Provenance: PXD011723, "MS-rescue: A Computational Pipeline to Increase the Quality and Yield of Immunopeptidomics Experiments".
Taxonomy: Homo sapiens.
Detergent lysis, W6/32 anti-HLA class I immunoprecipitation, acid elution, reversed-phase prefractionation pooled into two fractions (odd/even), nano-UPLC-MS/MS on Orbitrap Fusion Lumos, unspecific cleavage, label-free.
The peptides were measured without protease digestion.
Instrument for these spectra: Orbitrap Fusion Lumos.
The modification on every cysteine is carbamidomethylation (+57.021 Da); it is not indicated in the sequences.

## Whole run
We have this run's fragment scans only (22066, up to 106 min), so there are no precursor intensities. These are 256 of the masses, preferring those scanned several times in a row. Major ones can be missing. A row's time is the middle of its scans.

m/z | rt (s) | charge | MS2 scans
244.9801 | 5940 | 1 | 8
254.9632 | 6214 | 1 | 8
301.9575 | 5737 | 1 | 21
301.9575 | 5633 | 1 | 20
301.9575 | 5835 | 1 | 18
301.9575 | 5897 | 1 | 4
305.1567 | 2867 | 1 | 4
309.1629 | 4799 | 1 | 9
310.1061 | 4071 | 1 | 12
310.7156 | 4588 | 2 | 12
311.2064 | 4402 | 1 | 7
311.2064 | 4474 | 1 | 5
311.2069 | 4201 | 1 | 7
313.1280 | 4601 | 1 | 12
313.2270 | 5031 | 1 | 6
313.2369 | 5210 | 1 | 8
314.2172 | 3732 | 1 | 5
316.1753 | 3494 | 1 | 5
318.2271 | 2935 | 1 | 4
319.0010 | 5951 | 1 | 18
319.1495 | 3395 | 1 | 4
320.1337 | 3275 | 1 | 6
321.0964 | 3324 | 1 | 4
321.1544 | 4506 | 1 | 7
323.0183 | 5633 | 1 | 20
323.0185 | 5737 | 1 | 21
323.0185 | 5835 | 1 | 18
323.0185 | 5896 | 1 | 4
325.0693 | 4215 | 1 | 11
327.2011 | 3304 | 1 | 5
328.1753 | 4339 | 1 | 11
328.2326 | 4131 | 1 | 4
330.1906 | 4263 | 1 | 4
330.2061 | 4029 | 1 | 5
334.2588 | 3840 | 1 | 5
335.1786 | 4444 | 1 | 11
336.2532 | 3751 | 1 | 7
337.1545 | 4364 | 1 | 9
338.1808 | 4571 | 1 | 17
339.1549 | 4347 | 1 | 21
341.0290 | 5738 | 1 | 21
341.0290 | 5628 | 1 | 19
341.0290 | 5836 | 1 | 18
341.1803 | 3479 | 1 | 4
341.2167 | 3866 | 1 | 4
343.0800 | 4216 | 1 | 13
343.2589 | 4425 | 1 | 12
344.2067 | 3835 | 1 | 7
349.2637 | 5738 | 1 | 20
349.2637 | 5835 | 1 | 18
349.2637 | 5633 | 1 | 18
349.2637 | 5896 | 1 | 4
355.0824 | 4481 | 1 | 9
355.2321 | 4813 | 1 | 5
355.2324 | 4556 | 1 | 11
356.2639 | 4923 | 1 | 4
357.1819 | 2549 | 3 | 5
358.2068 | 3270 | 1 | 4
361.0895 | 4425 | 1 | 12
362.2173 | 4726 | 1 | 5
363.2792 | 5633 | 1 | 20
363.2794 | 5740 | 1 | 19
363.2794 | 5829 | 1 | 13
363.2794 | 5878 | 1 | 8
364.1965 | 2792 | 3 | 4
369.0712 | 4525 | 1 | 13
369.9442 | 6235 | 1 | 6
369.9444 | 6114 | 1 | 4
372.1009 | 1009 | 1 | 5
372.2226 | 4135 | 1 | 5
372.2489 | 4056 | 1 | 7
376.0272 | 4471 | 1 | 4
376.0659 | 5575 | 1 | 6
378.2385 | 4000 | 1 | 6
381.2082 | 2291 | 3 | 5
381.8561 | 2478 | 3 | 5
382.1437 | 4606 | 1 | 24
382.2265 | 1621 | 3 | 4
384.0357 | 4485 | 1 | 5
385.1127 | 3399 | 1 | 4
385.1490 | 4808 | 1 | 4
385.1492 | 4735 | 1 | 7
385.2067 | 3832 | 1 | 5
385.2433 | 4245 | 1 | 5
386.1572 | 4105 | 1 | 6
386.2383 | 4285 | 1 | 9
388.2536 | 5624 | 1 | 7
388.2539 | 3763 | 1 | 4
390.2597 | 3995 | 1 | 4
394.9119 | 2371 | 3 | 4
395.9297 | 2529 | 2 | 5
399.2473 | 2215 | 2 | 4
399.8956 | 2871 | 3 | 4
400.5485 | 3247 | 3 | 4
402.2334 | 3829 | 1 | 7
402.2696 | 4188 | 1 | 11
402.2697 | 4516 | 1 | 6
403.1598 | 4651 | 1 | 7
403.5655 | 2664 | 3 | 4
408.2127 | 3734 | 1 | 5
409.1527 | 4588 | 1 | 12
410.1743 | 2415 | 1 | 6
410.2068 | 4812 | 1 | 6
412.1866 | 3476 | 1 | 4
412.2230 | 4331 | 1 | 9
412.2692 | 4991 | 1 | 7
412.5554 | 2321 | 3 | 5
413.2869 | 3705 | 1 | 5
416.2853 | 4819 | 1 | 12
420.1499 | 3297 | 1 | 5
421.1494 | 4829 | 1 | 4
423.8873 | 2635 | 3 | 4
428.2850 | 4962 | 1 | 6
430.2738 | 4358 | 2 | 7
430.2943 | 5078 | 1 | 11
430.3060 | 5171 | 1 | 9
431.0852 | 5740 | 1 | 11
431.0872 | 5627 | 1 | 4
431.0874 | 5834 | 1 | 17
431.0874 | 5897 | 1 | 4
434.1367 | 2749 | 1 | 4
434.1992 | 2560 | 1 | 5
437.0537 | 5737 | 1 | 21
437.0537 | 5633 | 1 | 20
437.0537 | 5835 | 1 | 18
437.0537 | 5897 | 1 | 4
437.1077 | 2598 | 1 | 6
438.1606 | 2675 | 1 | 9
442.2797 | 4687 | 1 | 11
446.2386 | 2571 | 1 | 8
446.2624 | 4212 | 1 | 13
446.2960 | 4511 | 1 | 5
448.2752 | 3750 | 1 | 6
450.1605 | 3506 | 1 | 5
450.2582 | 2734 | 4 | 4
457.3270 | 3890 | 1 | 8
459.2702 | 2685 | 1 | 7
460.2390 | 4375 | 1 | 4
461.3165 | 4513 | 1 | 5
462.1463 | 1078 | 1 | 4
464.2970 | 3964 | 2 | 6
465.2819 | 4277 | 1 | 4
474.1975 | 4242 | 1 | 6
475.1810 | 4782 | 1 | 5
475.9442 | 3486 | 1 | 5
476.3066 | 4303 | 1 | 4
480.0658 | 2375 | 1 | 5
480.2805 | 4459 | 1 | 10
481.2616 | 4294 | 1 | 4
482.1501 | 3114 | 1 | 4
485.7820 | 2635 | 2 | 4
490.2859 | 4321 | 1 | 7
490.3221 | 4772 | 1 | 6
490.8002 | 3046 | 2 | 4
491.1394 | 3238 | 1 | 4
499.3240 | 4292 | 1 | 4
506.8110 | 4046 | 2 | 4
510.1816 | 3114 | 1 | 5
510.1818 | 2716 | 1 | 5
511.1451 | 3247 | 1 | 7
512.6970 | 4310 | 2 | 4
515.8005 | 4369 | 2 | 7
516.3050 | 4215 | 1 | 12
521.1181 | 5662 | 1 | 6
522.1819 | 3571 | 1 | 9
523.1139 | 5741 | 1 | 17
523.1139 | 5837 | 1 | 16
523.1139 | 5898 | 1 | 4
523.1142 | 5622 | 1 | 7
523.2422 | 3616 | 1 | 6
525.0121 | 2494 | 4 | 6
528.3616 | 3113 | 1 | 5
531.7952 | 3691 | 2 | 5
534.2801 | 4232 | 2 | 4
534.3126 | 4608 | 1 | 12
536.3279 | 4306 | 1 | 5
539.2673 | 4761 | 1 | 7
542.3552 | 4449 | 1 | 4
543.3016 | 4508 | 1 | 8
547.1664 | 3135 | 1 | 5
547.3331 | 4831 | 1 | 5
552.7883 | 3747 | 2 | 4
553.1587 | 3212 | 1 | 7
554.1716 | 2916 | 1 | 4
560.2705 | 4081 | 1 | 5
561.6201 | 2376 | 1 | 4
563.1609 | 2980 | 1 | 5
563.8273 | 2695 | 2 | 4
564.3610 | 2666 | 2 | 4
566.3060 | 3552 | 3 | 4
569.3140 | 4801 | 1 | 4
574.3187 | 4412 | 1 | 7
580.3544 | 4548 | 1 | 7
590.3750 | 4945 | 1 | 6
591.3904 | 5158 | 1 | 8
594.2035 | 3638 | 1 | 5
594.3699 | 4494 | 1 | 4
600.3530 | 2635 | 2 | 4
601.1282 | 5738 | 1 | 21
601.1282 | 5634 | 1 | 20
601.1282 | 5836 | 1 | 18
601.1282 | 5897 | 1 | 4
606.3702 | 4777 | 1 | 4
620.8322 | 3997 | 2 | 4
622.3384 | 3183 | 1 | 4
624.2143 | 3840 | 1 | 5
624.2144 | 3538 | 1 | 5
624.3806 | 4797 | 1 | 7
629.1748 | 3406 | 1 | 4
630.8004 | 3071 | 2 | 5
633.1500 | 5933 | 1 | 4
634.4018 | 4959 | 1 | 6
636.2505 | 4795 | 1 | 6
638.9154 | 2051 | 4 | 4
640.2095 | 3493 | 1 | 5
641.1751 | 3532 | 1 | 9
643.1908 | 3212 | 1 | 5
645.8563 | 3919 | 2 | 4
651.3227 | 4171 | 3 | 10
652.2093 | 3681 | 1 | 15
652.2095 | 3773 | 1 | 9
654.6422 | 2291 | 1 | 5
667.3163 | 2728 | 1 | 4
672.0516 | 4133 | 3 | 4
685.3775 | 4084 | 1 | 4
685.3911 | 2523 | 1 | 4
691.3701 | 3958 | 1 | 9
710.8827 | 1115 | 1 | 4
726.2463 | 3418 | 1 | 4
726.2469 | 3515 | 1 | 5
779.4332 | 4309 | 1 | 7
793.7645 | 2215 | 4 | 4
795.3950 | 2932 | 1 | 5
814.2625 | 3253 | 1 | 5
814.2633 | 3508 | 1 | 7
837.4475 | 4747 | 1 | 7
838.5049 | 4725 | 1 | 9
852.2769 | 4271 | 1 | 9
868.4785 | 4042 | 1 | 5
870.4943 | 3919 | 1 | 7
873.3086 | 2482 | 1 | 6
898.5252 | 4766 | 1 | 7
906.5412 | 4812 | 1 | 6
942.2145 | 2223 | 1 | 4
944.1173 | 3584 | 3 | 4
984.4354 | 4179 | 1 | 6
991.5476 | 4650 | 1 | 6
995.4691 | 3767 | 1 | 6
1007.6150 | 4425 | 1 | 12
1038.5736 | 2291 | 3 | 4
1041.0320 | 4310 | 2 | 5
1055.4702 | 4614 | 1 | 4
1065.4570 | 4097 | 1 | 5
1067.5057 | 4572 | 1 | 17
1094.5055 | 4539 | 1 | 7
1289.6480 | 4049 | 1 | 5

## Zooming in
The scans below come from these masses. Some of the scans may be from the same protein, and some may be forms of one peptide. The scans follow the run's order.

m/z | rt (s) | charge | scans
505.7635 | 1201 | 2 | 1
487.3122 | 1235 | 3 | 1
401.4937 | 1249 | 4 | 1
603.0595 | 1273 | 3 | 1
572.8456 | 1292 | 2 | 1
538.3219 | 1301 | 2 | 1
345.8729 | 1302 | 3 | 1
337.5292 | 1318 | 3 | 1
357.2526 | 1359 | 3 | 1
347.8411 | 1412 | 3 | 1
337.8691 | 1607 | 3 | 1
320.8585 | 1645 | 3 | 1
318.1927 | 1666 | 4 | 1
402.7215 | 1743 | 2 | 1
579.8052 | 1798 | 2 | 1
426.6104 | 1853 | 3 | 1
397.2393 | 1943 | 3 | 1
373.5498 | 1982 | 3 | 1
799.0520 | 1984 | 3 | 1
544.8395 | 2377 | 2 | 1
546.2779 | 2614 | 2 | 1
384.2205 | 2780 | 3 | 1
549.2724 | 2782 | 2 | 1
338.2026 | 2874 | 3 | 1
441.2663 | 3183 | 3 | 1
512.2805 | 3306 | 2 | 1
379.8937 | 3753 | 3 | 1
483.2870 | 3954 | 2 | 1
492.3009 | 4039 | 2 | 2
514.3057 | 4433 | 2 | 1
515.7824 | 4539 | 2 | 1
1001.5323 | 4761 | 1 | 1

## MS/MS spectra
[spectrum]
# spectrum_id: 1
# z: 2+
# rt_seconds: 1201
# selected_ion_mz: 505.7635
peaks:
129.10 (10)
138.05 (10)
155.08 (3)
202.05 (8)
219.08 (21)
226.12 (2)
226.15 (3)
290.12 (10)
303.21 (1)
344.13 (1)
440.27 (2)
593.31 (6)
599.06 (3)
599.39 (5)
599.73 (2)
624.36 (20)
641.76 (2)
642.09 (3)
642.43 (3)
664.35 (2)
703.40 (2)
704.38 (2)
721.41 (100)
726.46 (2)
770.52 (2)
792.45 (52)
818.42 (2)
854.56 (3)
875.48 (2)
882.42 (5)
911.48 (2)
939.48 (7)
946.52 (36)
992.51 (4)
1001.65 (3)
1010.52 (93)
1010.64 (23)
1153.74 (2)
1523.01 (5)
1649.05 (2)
Candidate: AM[Oxidation]APPSHRK (prob. 0.99)
Assigned peaks:
ion	m/z
y2 +RK	303.21
y3 +H	440.27
y5 +PS	624.36
y6 +P	721.41
y7 +A	792.45
y8 +M[Oxidation]	939.48
b2 +AM[Oxidation]	219.08
b3 +A	290.12
y1-H2O	129.10
y6-H2O	703.40
y6-NH3	704.38
y8-CH4SO	875.48
b2-CH4SO	155.08
b3-CH4SO	226.12
p	1010.52

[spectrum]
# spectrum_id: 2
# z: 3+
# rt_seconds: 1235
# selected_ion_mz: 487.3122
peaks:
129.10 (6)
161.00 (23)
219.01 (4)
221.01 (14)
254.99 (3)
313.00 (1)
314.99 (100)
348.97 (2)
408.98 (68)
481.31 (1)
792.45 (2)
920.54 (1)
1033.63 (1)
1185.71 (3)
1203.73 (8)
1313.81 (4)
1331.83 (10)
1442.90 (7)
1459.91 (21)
Candidate: KKAVLKGVHSHKK (prob. 0.90)
Assigned peaks:
ion	m/z
y7	792.45
y8 +K	920.54
y9 +L	1033.63
y11 +AV	1203.73
y12 +K	1331.83
b2 2+ +KK	129.10
b11	1185.71
b12 +K	1313.81
p	1459.91

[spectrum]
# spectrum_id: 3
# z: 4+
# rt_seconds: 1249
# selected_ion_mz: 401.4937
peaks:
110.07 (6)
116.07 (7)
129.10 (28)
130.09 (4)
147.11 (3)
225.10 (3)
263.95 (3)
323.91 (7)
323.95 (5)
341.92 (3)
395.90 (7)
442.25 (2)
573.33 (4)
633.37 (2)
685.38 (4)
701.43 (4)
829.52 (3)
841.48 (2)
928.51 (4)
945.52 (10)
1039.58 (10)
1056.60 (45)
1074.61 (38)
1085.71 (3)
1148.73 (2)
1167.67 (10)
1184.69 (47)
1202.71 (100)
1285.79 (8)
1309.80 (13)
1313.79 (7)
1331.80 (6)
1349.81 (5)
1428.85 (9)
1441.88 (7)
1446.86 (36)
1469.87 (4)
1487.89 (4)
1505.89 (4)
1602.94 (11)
Candidate: GVHSHKKKKIRTSP (prob. 0.98)
Assigned peaks:
ion	m/z
y1 +P	116.07
y5	573.33
y6 +K	701.43
y7 +K	829.52
y9 +KK	1085.71
y11 +SH	1309.80
y12 +H	1446.86
b13	1487.89
y12-H2O	1428.85
b13-H2O	1469.87
a2	129.10
p	1602.94
immonium H	110.07

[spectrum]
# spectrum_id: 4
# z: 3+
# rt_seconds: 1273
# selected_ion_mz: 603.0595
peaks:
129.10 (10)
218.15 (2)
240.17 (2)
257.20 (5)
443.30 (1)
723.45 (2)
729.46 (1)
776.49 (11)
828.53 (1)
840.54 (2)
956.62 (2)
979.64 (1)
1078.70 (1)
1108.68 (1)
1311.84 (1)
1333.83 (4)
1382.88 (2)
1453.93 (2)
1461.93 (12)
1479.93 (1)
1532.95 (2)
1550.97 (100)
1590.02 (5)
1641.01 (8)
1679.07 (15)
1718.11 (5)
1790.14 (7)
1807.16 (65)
Candidate: KKPAAAGVKKVAKSPKKA (prob. 0.99)
Assigned peaks:
ion	m/z
y2 +KA	218.15
y4 +PK	443.30
y7 +AKS	729.46
y8 +V	828.53
y9 +K	956.62
y13	1311.84
y14 +A	1382.88
y15 +A	1453.93
y16 +P	1550.97
y17 +K	1679.07
b2 +KK	257.20
b2 2+	129.10
b8	723.45
b10 +KK	979.64
b11 +V	1078.70
b15	1461.93
b16 +K	1590.02
b17 +K	1718.11
y16-H2O	1532.95
b2-NH3	240.17
p	1807.16

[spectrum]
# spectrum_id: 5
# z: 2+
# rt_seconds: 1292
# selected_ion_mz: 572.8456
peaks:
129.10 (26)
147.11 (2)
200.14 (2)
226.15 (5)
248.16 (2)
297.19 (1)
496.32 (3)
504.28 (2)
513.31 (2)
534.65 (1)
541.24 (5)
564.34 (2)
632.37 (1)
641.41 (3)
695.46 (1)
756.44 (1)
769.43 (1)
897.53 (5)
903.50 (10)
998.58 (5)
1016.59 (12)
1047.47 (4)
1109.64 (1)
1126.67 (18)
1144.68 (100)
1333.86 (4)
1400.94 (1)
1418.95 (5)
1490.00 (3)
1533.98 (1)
Candidate: KLFDKHKTK (prob. 0.99)
Assigned peaks:
ion	m/z
y1 +K	147.11
y2 +T	248.16
y4 +HK	513.31
y5 +K	641.41
y6 +D	756.44
y7 +F	903.50
y8 +L	1016.59
b4	504.28
b5 +K	632.37
b6 +H	769.43
b7 +K	897.53
b8 +T	998.58
y1-H2O	129.10
p-NH3 2+	564.34
p	1144.68

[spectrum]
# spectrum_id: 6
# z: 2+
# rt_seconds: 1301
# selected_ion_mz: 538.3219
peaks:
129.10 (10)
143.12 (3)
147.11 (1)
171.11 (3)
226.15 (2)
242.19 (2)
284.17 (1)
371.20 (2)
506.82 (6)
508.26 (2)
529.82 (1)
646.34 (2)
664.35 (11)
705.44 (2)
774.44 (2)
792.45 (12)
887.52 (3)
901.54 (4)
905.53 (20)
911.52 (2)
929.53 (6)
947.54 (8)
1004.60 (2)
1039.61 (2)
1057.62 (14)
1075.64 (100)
Candidate: AVLKGVHSHK (prob. 0.99)
Assigned peaks:
ion	m/z
y1 +K	147.11
y2 +H	284.17
y3 +S	371.20
y4 +H	508.26
y6 +GV	664.35
y7 +K	792.45
y8 +L	905.53
y9 +V	1004.60
b2 +AV	171.11
b7	705.44
b9 +SH	929.53
y1-H2O	129.10
y6-H2O	646.34
y7-H2O	774.44
y8-H2O	887.52
b5-H2O 2+	226.15
b9-H2O	911.52
a2	143.12
a9	901.54
p	1075.64

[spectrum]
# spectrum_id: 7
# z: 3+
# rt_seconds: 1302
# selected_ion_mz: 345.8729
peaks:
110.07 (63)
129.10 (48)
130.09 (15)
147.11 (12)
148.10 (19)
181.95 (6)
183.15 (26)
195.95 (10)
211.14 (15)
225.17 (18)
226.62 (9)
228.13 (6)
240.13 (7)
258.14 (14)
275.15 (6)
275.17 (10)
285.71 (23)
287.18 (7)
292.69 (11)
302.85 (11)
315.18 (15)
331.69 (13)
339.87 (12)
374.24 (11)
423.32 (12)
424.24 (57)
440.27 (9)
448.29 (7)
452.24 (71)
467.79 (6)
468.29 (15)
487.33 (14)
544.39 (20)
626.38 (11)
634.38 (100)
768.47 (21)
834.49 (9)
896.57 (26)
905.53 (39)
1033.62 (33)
Candidate: RASHPIVQK (prob. 0.99)
Assigned peaks:
ion	m/z
y1 +K	147.11
y2 +Q	275.17
y3 +V	374.24
y4 +I	487.33
y5 2+ +P	292.69
b3 +RAS	315.18
b4 +H	452.24
b4 2+	226.62
b5 2+ +P	275.15
b6 2+ +I	331.69
y1-H2O	129.10
y1-NH3	130.09
y2-NH3	258.14
a3	287.18
a4	424.24
p-H2O 3+	339.87
immonium H	110.07

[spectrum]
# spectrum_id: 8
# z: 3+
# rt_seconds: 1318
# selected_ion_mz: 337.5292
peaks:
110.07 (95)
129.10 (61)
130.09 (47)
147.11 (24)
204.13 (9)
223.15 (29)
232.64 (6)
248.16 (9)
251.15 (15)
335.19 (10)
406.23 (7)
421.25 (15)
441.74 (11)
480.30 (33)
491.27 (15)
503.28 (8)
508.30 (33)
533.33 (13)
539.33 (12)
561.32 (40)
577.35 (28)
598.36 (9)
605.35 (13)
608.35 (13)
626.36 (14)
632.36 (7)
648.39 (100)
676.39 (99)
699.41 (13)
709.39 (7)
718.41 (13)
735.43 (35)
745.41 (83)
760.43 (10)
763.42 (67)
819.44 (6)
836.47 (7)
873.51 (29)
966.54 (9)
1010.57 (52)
Candidate: HIRTPASTK (prob. 0.99)
Assigned peaks:
ion	m/z
y1 +K	147.11
y2 +T	248.16
y3 +S	335.19
y4 +A	406.23
y5 +P	503.28
y7 +RT	760.43
y8 +I	873.51
b2 +HI	251.15
b3 2+ +R	204.13
b4 +T	508.30
b5 +P	605.35
b6 +A	676.39
b7 +S	763.42
y1-H2O	129.10
y1-NH3	130.09
b4-NH3	491.27
b7-H2O	745.41
a2	223.15
a4	480.30
a5	577.35
a6	648.39
a7	735.43
p	1010.57
immonium H	110.07

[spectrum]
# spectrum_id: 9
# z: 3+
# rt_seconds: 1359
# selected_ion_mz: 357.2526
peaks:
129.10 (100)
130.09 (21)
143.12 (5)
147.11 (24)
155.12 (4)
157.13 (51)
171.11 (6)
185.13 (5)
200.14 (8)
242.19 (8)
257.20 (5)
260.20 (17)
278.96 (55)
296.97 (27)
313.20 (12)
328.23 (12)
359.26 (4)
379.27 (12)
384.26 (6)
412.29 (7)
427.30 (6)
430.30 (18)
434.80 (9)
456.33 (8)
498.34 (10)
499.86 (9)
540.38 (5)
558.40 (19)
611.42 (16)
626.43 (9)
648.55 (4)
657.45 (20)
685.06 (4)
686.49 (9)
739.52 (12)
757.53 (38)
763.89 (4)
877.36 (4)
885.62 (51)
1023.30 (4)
Candidate: ALKAKKAVLK (prob. 0.99)
Assigned peaks:
ion	m/z
y1 +K	147.11
y2 +L	260.20
y3 +V	359.26
y4 +A	430.30
y5 +K	558.40
y6 +K	686.49
y7 +A	757.53
y7 2+	379.27
y8 +K	885.62
y9 2+ +L	499.86
b2 +AL	185.13
b4 +KA	384.26
y1-H2O	129.10
y1-NH3	130.09
y2-H2O	242.19
y4-H2O	412.29
y8-NH3 2+	434.80
a2	157.13
int(AV-CO)	143.12
int(AV)	171.11
int(KA)	200.14
int(KK)	257.20
int(KAK)	328.23
int(KKAV)	427.30
int(KAKK)	456.33

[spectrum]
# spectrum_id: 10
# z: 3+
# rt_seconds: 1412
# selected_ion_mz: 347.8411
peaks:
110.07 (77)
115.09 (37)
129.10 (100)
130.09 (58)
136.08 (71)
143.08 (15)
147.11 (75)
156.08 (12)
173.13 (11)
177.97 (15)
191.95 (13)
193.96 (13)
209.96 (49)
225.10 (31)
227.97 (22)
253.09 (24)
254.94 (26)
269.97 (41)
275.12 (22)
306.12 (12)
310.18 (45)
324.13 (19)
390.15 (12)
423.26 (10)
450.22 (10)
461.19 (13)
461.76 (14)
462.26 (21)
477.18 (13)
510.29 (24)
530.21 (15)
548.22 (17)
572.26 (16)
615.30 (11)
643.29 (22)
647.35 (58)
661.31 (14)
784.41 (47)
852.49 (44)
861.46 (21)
Candidate: AADHHSLYK (prob. 0.99)
Assigned peaks:
ion	m/z
y1 +K	147.11
y2 +Y	310.18
y3 +L	423.26
y4 +S	510.29
y5 +H	647.35
y6 +H	784.41
y7 2+ +D	450.22
b2 +AA	143.08
y1-H2O	129.10
y1-NH3	130.09
a2	115.09
int(HS)	225.10
int(DH)	253.09
int(HH)	275.12
int(ADH)	324.13
int(DHH)	390.15
int(ADHH)	461.19
int(DHHS)	477.18
immonium H	110.07
immonium Y	136.08

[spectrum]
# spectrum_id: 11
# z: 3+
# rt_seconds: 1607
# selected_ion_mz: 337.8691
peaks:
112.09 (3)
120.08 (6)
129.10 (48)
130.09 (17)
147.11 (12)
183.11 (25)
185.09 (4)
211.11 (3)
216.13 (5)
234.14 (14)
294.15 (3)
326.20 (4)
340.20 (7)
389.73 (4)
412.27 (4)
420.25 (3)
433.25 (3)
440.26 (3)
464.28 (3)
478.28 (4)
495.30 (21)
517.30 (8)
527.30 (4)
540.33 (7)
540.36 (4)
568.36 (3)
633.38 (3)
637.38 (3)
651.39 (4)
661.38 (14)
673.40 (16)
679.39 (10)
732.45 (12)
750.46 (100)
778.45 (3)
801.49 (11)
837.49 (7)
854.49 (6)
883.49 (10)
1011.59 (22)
Candidate: [Gln->pyro-Glu]-QVKRPSVSK (prob. 0.99)
Assigned peaks:
ion	m/z
y1 +K	147.11
y2 +S	234.14
y4 +SV	420.25
y5 +P	517.30
y6 +R	673.40
y7 +K	801.49
b2 +[Gln->pyro-Glu]-QV	211.11
b4 +KR	495.30
b6 +PS	679.39
b6 2+	340.20
b7 +V	778.45
b7 2+	389.73
b8 2+ +S	433.25
y1-H2O	129.10
y1-NH3	130.09
y2-H2O	216.13
b4-NH3	478.28
b6-H2O	661.38
a2	183.11
a6	651.39
a7	750.46
p	1011.59
int(PS)	185.09
int(RPSV)	440.26
immonium R-NH3	112.09

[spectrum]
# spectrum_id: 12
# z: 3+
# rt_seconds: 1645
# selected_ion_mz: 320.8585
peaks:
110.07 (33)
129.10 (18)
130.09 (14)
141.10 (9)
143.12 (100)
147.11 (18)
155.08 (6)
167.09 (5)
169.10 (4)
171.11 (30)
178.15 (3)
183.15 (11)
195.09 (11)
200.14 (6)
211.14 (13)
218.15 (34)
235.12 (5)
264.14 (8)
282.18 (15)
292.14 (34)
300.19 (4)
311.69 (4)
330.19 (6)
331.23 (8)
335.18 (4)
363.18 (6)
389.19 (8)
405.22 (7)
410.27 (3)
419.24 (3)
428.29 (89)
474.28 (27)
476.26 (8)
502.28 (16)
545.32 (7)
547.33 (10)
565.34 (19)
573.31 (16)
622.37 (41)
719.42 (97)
Candidate: AVAPGHPLAK (prob. 0.99)
Assigned peaks:
ion	m/z
y1 +K	147.11
y2 +A	218.15
y3 +L	331.23
y4 +P	428.29
y5 +H	565.34
y6 +G	622.37
y6 2+	311.69
y7 +P	719.42
b2 +AV	171.11
y1-H2O	129.10
y1-NH3	130.09
y2-H2O	200.14
y4-H2O	410.27
a2	143.12
int(AP-CO)	141.10
int(PG)	155.08
int(GH-CO)	167.09
int(AP)	169.10
int(PL-CO)	183.15
int(GH)	195.09
int(PL)	211.14
int(HP)	235.12
int(PLA)	282.18
int(PGH)	292.14
int(APGH)	363.18
int(PGHP)	389.19
int(GHPL)	405.22
int(HPLA)	419.24
int(PGHPL)	502.28
int(PGHPLA)	573.31
immonium H	110.07

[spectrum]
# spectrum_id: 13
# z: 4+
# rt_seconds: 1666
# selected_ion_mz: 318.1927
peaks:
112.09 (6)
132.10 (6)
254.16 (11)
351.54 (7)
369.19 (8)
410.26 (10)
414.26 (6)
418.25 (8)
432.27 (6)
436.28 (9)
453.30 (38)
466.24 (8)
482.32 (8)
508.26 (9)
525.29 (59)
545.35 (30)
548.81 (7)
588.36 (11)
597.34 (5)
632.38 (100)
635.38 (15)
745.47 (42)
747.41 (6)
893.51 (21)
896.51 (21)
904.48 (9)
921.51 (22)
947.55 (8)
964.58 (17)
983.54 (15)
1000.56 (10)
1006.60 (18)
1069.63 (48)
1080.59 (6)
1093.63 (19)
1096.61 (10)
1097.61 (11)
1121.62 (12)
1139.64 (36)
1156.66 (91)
Candidate: RPRDTRRISL (prob. 0.90)
Assigned peaks:
ion	m/z
y1 +L	132.10
y6	745.47
b2 +RP	254.16
b3 +R	410.26
b4 +D	525.29
y9-NH3	1096.61
y9-NH3 2+	548.81
b4-NH3	508.26
b7-NH3	921.51
b9-NH3	1121.62
p 2+	635.38
int(PRD)	369.19
int(TRR)	414.26
immonium R-NH3	112.09
y9-NH3 isotope	1097.61

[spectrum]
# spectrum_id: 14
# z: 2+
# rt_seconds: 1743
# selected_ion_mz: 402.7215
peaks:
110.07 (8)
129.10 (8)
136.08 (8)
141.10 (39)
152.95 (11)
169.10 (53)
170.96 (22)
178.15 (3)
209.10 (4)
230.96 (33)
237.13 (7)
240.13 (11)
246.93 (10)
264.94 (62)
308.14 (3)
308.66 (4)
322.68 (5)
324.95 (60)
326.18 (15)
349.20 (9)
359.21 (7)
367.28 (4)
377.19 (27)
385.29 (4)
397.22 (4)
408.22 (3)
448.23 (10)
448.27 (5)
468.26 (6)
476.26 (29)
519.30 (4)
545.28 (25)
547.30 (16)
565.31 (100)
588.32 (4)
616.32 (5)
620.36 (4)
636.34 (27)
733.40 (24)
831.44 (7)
Candidate: APAPAAHVA (prob. 0.99)
Assigned peaks:
ion	m/z
y3 +HVA	326.18
y4 +A	397.22
y5 +A	468.26
y6 +P	565.31
y7 +A	636.34
y8 +P	733.40
b2 +AP	169.10
b3 +A	240.13
b5 +PA	408.22
b7 +AH	616.32
b7 2+	308.66
a2	141.10
a7	588.32
int(AH)	209.10
int(HV)	237.13
int(PAAH)	377.19
int(PAAHV)	476.26
int(PAPAAH)	545.28
immonium H	110.07

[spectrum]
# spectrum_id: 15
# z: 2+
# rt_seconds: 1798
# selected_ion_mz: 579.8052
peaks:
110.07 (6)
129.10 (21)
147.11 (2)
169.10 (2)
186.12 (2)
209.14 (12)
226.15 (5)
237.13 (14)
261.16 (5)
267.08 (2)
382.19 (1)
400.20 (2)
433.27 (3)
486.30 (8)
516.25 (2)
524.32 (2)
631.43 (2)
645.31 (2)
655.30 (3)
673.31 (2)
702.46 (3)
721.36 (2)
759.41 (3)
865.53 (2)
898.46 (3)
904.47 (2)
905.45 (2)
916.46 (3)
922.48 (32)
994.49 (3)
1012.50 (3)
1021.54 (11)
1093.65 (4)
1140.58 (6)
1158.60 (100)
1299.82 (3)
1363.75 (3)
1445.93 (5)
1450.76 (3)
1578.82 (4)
Candidate: HVYSWPKNK (prob. 0.99)
Assigned peaks:
ion	m/z
y1 +K	147.11
y2 +N	261.16
y4 +PK	486.30
y6 +SW	759.41
y7 +Y	922.48
y8 +V	1021.54
b2 +HV	237.13
b3 +Y	400.20
b5 +SW	673.31
b7 +PK	898.46
b8 +N	1012.50
y1-H2O	129.10
y7-H2O	904.47
y7-NH3	905.45
b3-H2O	382.19
b5-H2O	655.30
b8-H2O	994.49
a2	209.14
a5	645.31
p	1158.60
immonium H	110.07

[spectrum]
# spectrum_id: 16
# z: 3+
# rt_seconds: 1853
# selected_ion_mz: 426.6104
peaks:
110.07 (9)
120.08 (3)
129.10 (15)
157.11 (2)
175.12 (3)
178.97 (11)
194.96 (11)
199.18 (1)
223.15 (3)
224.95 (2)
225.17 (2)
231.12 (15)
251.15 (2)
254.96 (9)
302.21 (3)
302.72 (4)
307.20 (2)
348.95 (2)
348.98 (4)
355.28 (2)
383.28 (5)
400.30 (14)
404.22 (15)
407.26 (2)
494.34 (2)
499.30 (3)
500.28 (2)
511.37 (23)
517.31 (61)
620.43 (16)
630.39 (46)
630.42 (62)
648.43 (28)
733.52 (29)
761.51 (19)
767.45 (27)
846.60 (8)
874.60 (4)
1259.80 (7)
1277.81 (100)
Candidate: RILKHILTQR (prob. 0.99)
Assigned peaks:
ion	m/z
y1 +R	175.12
y3 +TQ	404.22
y4 +L	517.31
y5 +I	630.39
y6 +H	767.45
b3 +RIL	383.28
b4 +K	511.37
b5 +H	648.43
b6 +I	761.51
b7 +L	874.60
y1-H2O	157.11
y4-H2O	499.30
y4-NH3	500.28
b4-NH3	494.34
b5-H2O	630.42
a3	355.28
a5	620.43
a6	733.52
a7	846.60
p	1277.81
int(HI-CO)	223.15
int(HI)	251.15
immonium H	110.07

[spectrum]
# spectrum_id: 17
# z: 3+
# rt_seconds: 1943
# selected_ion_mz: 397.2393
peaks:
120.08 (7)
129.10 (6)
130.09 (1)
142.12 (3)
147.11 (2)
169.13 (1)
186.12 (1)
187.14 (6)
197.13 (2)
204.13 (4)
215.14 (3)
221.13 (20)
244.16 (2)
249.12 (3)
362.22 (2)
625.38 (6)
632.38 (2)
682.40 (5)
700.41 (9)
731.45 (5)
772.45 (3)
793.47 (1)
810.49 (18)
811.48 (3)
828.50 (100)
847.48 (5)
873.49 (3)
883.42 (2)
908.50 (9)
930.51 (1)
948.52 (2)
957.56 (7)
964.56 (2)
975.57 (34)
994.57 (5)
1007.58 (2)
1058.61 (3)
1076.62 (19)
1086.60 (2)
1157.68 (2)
Candidate: ITFPVRSGKGK (prob. 0.99)
Assigned peaks:
ion	m/z
y1 +K	147.11
y2 +G	204.13
y6	632.38
y7 +V	731.45
y8 +P	828.50
y9 +F	975.57
y10 +T	1076.62
b2 +IT	215.14
y1-H2O	129.10
y1-NH3	130.09
y2-H2O	186.12
y8-H2O	810.49
y8-NH3	811.48
y9-H2O	957.56
y10-H2O	1058.61
b2-H2O	197.13
a2	187.14
int(TF-CO)	221.13
int(TF)	249.12
int(PVRSGK)	625.38
immonium F	120.08

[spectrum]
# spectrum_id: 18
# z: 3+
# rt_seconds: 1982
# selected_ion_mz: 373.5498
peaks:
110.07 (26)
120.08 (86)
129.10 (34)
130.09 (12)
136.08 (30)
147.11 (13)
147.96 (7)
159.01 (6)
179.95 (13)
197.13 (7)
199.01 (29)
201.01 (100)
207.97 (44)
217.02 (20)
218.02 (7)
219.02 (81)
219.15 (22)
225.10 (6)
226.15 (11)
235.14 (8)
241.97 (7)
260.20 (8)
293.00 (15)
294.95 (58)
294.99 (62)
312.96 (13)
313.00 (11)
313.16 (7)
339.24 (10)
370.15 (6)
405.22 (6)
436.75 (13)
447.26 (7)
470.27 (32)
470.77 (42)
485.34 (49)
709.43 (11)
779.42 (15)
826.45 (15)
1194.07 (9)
Candidate: FVYSHPKLK (prob. 0.99)
Assigned peaks:
ion	m/z
y1 +K	147.11
y2 +L	260.20
y4 +PK	485.34
y6 +SH	709.43
y7 2+ +Y	436.75
y1-H2O	129.10
y1-NH3	130.09
a2	219.15
int(PKL)	339.24
immonium H	110.07
immonium F	120.08
immonium Y	136.08

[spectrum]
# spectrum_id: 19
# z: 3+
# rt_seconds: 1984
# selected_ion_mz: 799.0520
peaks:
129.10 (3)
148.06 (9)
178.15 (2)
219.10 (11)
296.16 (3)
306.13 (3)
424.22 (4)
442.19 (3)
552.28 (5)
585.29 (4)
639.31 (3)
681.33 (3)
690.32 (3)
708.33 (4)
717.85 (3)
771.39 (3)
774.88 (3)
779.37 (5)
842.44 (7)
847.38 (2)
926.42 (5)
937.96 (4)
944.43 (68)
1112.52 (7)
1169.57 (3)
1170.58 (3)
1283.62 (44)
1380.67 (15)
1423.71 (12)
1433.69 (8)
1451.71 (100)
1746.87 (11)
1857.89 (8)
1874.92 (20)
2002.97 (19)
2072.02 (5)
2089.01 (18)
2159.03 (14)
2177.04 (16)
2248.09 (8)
Candidate: GKEAKAGEAPTENPAPPTQQSSAE (prob. 0.99)
Assigned peaks:
ion	m/z
y1 +E	148.06
y2 +A	219.10
y3 +S	306.13
y8	847.38
y9 +P	944.43
y11 +PA	1112.52
b8	771.39
b9 +A	842.44
b12 +PTE	1169.57
b12 2+	585.29
b13 +N	1283.62
b14 +P	1380.67
b15 +A	1451.71
b16 2+ +P	774.88
b18 +PT	1746.87
b19 +Q	1874.92
b19 2+	937.96
b20 +Q	2002.97
b22 +SS	2177.04
b23 +A	2248.09
y9-H2O	926.42
b15-H2O	1433.69
b19-NH3	1857.89
b22-H2O	2159.03
a15	1423.71
int(PPT)	296.16
int(PPTQ)	424.22
int(PTEN)	442.19
int(PPTQQ)	552.28
int(PPTQQS)	639.31
b12 isotope	1170.58

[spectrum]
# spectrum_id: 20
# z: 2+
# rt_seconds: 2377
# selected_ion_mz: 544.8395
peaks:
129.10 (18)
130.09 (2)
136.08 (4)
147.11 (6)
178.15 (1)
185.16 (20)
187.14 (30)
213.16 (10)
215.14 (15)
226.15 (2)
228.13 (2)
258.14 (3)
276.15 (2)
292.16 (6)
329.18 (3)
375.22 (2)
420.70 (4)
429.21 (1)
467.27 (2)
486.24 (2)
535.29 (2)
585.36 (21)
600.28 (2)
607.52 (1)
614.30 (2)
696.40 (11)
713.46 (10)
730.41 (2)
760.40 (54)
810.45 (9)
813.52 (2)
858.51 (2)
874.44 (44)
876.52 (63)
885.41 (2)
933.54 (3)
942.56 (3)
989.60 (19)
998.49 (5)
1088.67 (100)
Candidate: VIYKPIVEK (prob. 0.99)
Assigned peaks:
ion	m/z
y1 +K	147.11
y2 +E	276.15
y3 +V	375.22
y5 +PI	585.36
y6 +K	713.46
y7 +Y	876.52
y8 +I	989.60
b2 +VI	213.16
b7	813.52
b8 +E	942.56
y1-H2O	129.10
y1-NH3	130.09
y2-H2O	258.14
y7-H2O	858.51
a2	185.16
p	1088.67
immonium Y	136.08

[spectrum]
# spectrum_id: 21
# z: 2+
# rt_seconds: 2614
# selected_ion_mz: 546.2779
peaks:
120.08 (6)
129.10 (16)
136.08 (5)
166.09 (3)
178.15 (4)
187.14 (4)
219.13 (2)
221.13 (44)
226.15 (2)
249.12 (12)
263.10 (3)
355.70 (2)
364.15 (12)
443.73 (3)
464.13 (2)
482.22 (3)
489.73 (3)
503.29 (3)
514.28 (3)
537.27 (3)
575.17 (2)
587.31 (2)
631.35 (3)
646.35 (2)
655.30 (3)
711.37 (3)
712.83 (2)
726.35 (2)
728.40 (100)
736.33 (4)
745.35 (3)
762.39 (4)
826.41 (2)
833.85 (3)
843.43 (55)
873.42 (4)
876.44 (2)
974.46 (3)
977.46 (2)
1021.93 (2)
Candidate: TFDPQRQTV (prob. 0.99)
Assigned peaks:
ion	m/z
y2 +TV	219.13
y4 +RQ	503.29
y5 +Q	631.35
y6 +P	728.40
y7 +D	843.43
b2 +TF	249.12
b3 +D	364.15
b7	873.42
b8 +T	974.46
y6-NH3	711.37
y6-H2O 2+	355.70
y7-NH3	826.41
a2	221.13
p-H2O 2+	537.27
int(FD)	263.10
immonium F	120.08

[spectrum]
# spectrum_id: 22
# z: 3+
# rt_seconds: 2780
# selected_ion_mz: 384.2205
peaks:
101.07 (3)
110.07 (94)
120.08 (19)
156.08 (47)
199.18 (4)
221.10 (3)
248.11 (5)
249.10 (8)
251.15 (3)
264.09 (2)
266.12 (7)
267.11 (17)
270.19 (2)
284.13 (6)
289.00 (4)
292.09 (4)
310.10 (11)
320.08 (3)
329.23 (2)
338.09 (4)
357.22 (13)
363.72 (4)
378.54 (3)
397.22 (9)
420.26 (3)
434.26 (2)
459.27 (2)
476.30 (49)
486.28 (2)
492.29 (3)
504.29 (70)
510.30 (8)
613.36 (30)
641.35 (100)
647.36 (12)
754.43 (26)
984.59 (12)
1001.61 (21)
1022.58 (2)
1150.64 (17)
Candidate: RLSFHLIQH (prob. 0.99)
Assigned peaks:
ion	m/z
y1 +H	156.08
y2 +Q	284.13
y3 +I	397.22
y4 +L	510.30
y5 +H	647.36
b2 +RL	270.19
b3 +S	357.22
b4 +F	504.29
b5 +H	641.35
b6 +L	754.43
b7 2+ +I	434.26
y2-H2O	266.12
y2-NH3	267.11
y4-H2O	492.29
b4-H2O	486.28
a3	329.23
a4	476.30
a5	613.36
p-NH3 3+	378.54
p	1150.64
int(HL)	251.15
immonium Q	101.07
immonium H	110.07
immonium F	120.08

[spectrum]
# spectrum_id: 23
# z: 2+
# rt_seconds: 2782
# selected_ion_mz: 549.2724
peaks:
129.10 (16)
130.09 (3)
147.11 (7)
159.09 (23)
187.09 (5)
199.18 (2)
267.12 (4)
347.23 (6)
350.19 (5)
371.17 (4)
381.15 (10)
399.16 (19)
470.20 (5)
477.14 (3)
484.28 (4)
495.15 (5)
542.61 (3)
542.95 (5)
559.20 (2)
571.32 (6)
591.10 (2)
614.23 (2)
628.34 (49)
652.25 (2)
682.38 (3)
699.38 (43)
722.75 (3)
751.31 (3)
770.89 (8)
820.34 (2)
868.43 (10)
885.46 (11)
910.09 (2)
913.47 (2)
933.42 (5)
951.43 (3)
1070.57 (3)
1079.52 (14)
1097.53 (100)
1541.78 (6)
Candidate: [Gln->pyro-Glu]-QTWAGSHSLK (prob. 0.99)
Assigned peaks:
ion	m/z
y1 +K	147.11
y3 +SL	347.23
y4 +H	484.28
y5 +S	571.32
y6 +G	628.34
y7 +A	699.38
y7 2+	350.19
y8 +W	885.46
b3 +[Gln->pyro-Glu]-QTW	399.16
b4 +A	470.20
b7 +GSH	751.31
b9 +SL	951.43
y1-H2O	129.10
y1-NH3	130.09
y8-NH3	868.43
b3-H2O	381.15
b8-H2O	820.34
b9-H2O	933.42
a3	371.17
p	1097.53
immonium W	159.09

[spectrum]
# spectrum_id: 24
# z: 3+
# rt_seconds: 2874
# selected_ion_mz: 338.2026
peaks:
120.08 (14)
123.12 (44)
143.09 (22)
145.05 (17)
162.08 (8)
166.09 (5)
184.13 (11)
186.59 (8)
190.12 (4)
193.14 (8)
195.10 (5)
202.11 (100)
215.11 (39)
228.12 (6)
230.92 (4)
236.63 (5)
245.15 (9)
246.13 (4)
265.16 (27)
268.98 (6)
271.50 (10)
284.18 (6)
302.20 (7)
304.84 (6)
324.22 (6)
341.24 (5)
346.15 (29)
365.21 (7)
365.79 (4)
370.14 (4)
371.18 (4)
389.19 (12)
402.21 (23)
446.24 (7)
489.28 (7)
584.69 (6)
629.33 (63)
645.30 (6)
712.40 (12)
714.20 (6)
Candidate: no confident match

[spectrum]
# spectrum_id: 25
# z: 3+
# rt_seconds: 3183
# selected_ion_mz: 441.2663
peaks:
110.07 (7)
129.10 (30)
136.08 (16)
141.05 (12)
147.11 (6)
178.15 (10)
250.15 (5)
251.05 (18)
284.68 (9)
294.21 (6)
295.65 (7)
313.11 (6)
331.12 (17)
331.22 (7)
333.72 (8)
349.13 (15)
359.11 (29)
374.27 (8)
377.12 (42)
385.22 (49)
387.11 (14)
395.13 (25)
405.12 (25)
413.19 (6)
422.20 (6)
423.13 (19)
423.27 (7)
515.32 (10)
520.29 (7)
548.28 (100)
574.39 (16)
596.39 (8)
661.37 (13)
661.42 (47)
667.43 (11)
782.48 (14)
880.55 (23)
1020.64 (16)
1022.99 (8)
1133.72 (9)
Candidate: RLDYLSSLKVK (prob. 0.99)
Assigned peaks:
ion	m/z
y1 +K	147.11
y3 +KV	374.27
y5 +SL	574.39
y6 +S	661.42
y6 2+	331.22
b3 +RLD	385.22
b4 +Y	548.28
b5 +L	661.37
y1-H2O	129.10
a4	520.29
immonium Y	136.08

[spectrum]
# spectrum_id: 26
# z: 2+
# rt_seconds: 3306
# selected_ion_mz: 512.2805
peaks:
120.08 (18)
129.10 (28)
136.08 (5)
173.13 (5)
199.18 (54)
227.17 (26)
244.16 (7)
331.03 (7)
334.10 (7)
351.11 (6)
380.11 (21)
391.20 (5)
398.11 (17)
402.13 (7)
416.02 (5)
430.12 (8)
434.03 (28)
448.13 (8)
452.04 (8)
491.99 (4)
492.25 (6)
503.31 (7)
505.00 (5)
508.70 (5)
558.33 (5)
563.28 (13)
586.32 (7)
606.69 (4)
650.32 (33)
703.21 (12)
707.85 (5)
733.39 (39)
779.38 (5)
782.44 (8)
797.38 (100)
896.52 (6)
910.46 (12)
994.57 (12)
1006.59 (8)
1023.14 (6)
Candidate: LLFSATM[Oxidation]PK (prob. 0.99)
Assigned peaks:
ion	m/z
y2 +PK	244.16
y3 +M[Oxidation]	391.20
y4 +T	492.25
y5 +A	563.28
y6 +S	650.32
y7 +F	797.38
y8 +L	910.46
b2 +LL	227.17
y1-H2O	129.10
y6-CH4SO	586.32
y7-CH4SO	733.39
y7-H2O	779.38
a2	199.18
immonium F	120.08

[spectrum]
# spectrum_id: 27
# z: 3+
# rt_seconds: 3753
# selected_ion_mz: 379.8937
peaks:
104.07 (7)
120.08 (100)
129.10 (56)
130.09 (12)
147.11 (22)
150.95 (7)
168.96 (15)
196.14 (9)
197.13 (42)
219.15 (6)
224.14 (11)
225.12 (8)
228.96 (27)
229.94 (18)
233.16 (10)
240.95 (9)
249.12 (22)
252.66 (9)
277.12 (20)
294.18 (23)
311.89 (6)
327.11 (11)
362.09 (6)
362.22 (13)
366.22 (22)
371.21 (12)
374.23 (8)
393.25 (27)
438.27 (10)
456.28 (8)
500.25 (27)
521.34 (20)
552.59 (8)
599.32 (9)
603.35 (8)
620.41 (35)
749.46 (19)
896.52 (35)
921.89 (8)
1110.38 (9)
Candidate: QLFEVKVFK (prob. 0.99)
Assigned peaks:
ion	m/z
y1 +K	147.11
y2 +F	294.18
y3 +V	393.25
y3 2+	197.13
y4 +K	521.34
y5 +V	620.41
y6 +E	749.46
y7 +F	896.52
y1-H2O	129.10
y1-NH3	130.09
y4-NH3 2+	252.66
y6-H2O 2+	366.22
b2-H2O	224.14
b2-NH3	225.12
b3-H2O	371.21
b4-H2O	500.25
b5-H2O	599.32
int(FE-CO)	249.12
int(FE)	277.12
int(EVKV)	456.28
immonium F	120.08

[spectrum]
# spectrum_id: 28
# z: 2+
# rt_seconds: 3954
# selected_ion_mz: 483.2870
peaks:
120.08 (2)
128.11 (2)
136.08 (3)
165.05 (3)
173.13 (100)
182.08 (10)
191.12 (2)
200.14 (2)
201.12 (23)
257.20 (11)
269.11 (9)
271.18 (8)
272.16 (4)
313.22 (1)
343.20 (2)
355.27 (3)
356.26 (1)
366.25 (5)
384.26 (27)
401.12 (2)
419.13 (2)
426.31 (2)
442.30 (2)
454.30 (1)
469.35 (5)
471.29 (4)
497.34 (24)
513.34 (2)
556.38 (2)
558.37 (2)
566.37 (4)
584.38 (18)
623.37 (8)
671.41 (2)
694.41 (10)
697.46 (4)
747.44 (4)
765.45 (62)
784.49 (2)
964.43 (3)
Candidate: SIAAKILSY (prob. 0.99)
Assigned peaks:
ion	m/z
y1 +Y	182.08
y2 +S	269.11
y5 +KIL	623.37
y6 +A	694.41
y7 +A	765.45
b2 +SI	201.12
b3 +A	272.16
b4 +A	343.20
b5 +K	471.29
b6 +I	584.38
b7 +L	697.46
b8 +S	784.49
y7-H2O	747.44
b6-H2O	566.37
a2	173.13
a6	556.38
int(AK)	200.14
int(AAK)	271.18
int(AKI)	313.22
int(KIL)	355.27
int(IAAK)	384.26
int(AKIL)	426.31
int(KILS)	442.30
immonium Y	136.08

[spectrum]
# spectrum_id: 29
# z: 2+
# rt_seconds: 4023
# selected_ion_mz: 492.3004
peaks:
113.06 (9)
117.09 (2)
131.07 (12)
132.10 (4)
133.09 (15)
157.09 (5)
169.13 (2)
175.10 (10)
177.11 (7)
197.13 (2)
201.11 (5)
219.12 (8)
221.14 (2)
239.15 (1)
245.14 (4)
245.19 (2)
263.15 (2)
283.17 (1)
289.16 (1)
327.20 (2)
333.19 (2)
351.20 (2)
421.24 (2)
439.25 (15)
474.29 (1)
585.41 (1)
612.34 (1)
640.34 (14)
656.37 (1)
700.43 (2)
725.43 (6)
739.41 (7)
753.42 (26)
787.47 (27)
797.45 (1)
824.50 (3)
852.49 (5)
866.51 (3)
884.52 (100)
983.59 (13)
Candidate: VPWKEVLL (prob. 0.85); or VPACIVVLI (prob. 0.05)
More than one peptide fits the precursor and some of the fragments.
Assigned peaks (first sequence):
ion	m/z
y1 +L	132.10
y2 +L	245.19
y6	787.47
y7 +P	884.52
b2 +VP	197.13
b5 +WKE	640.34
b6 +V	739.41
b7 +L	852.49
y7-H2O	866.51
a2	169.13
a5	612.34
a7	824.50
p	983.59
int(PWKEVL)	753.42

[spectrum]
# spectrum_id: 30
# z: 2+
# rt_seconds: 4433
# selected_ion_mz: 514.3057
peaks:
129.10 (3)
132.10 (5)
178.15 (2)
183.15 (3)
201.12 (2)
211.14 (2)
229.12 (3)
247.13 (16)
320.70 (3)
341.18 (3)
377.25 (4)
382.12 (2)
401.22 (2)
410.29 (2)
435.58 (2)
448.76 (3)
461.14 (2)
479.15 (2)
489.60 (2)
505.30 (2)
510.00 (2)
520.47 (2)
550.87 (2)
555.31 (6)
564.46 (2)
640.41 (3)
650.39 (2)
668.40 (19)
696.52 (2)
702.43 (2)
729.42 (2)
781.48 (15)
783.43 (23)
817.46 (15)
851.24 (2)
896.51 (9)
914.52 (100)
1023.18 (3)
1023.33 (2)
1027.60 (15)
Candidate: LPDKTLIDL (prob. 0.99)
Assigned peaks:
ion	m/z
y1 +L	132.10
y2 +D	247.13
y6	702.43
y7 +D	817.46
y8 +P	914.52
b2 +LP	211.14
b5 +DKT	555.31
b6 +L	668.40
b7 +I	781.48
b8 +D	896.51
b8 2+	448.76
y2-H2O	229.12
b6-H2O	650.39
a2	183.15
a6	640.41
p-H2O 2+	505.30
p	1027.60
int(PDK)	341.18

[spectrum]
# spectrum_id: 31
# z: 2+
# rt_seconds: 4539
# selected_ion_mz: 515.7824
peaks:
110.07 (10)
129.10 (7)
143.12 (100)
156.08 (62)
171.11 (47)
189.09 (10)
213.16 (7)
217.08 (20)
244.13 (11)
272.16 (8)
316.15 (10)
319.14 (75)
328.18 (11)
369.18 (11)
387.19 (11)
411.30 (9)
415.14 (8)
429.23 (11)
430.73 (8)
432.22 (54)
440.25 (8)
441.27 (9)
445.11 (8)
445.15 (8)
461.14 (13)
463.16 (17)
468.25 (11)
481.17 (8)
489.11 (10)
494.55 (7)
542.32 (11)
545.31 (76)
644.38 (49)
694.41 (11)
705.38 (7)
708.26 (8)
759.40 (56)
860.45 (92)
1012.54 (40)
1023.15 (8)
Candidate: GLTDVILYH (prob. 0.99)
Assigned peaks:
ion	m/z
y1 +H	156.08
y2 +Y	319.14
y3 +L	432.22
y4 +I	545.31
y5 +V	644.38
y6 +D	759.40
y7 +T	860.45
y7 2+	430.73
b2 +GL	171.11
b3 +T	272.16
b4 +D	387.19
b4-H2O	369.18
b5-H2O	468.25
b7-H2O	694.41
a2	143.12
int(TD-CO)	189.09
int(VI)	213.16
int(TD)	217.08
int(TDV)	316.15
int(DVI)	328.18
int(LTDV)	429.23
int(DVIL)	441.27
immonium H	110.07

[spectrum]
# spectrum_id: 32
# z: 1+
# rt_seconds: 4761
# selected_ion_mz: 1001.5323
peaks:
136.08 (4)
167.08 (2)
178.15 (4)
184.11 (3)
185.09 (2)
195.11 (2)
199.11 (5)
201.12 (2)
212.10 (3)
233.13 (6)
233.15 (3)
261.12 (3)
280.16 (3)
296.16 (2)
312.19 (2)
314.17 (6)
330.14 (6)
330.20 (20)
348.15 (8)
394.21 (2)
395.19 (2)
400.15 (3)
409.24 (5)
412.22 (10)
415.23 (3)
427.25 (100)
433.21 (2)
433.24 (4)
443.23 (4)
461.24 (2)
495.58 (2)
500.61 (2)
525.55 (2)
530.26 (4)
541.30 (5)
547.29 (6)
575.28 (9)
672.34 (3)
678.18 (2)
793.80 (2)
Candidate: YPSINPPTL (prob. 0.99)
Assigned peaks:
ion	m/z
y2 +TL	233.15
y3 +P	330.20
y4 +P	427.25
y5 +N	541.30
b2 +YP	261.12
b3 +S	348.15
b4 +I	461.24
b5 +N	575.28
b6 +P	672.34
y3-H2O	312.19
y4-H2O	409.24
b4-H2O	443.23
a2	233.13
a4	433.24
a5	547.29
int(PS-H2O)	167.08
int(NP-CO)	184.11
int(PS)	185.09
int(PP)	195.11
int(PT)	199.11
int(SI)	201.12
int(NP)	212.10
int(PPT)	296.16
int(PSIN)	412.22
immonium Y	136.08

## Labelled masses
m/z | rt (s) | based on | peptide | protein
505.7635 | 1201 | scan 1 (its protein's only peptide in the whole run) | AM[Oxidation]APPSHRK | PELP1 (rests on one peptide)
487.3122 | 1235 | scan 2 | KKAVLKGVHSHKK | RPL23A
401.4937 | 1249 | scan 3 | GVHSHKKKKIRTSP | RPL23A
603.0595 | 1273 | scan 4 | KKPAAAGVKKVAKSPKKA | H1-5
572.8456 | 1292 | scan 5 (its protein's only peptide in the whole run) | KLFDKHKTK | DGAT2 (rests on one peptide)
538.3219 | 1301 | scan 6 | AVLKGVHSHK | RPL23A
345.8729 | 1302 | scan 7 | RASHPIVQK | MDN1
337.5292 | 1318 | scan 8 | HIRTPASTK | ANKHD1
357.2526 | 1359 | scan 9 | ALKAKKAVLK | RPL23A
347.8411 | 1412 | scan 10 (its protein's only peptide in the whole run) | AADHHSLYK | SOX4 (rests on one peptide)
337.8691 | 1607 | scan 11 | [Gln->pyro-Glu]-QVKRPSVSK | ESYT2
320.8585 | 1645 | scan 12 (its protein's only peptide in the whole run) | AVAPGHPLAK | FLVCR1 (rests on one peptide)
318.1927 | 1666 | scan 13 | RPRDTRRISL | PIEZO1
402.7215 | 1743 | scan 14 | APAPAAHVA | YBX3
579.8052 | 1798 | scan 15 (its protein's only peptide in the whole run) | HVYSWPKNK | TRAF3IP2 (rests on one peptide)
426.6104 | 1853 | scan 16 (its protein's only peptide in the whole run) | RILKHILTQR | POLA2 (rests on one peptide)
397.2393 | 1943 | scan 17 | ITFPVRSGKGK | AQR
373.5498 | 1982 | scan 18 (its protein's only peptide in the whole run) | FVYSHPKLK | FANCM (rests on one peptide)
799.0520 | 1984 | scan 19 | GKEAKAGEAPTENPAPPTQQSSAE | YBX3
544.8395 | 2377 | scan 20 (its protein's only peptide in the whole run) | VIYKPIVEK | ESCO2 (rests on one peptide)
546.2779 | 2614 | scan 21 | TFDPQRQTV | HYOU1
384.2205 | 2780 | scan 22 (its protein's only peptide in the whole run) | RLSFHLIQH | ZNF696 (rests on one peptide)
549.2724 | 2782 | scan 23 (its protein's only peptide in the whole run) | [Gln->pyro-Glu]-QTWAGSHSLK | HLA-E (rests on one peptide)
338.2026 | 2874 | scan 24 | unknown | -
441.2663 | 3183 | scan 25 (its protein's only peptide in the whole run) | RLDYLSSLKVK | SLC3A2 (rests on one peptide)
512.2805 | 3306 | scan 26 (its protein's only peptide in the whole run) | LLFSATM[Oxidation]PK | DDX41 (rests on one peptide)
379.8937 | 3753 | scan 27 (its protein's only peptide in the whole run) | QLFEVKVFK | RNASEH2B (rests on one peptide)
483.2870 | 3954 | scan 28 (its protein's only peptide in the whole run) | SIAAKILSY | TOP1MT (rests on one peptide)
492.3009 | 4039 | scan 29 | VPWKEVLL | -
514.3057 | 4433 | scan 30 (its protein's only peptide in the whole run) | LPDKTLIDL | SMU1 (rests on one peptide)
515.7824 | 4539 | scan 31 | GLTDVILYH | SYNCRIP
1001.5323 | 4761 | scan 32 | YPSINPPTL | CNOT9

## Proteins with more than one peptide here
- Scans 2, 3, 6 and 9: 4 peptides of Large ribosomal subunit protein uL23 (RPL23A, P62750). These scans cover residues 21-44 of its 156 residues.
- Scans 14 and 19: 2 peptides of Y-box-binding protein 3 (YBX3, P16989). These scans cover residues 45-53 and 349-372 of its 372 residues.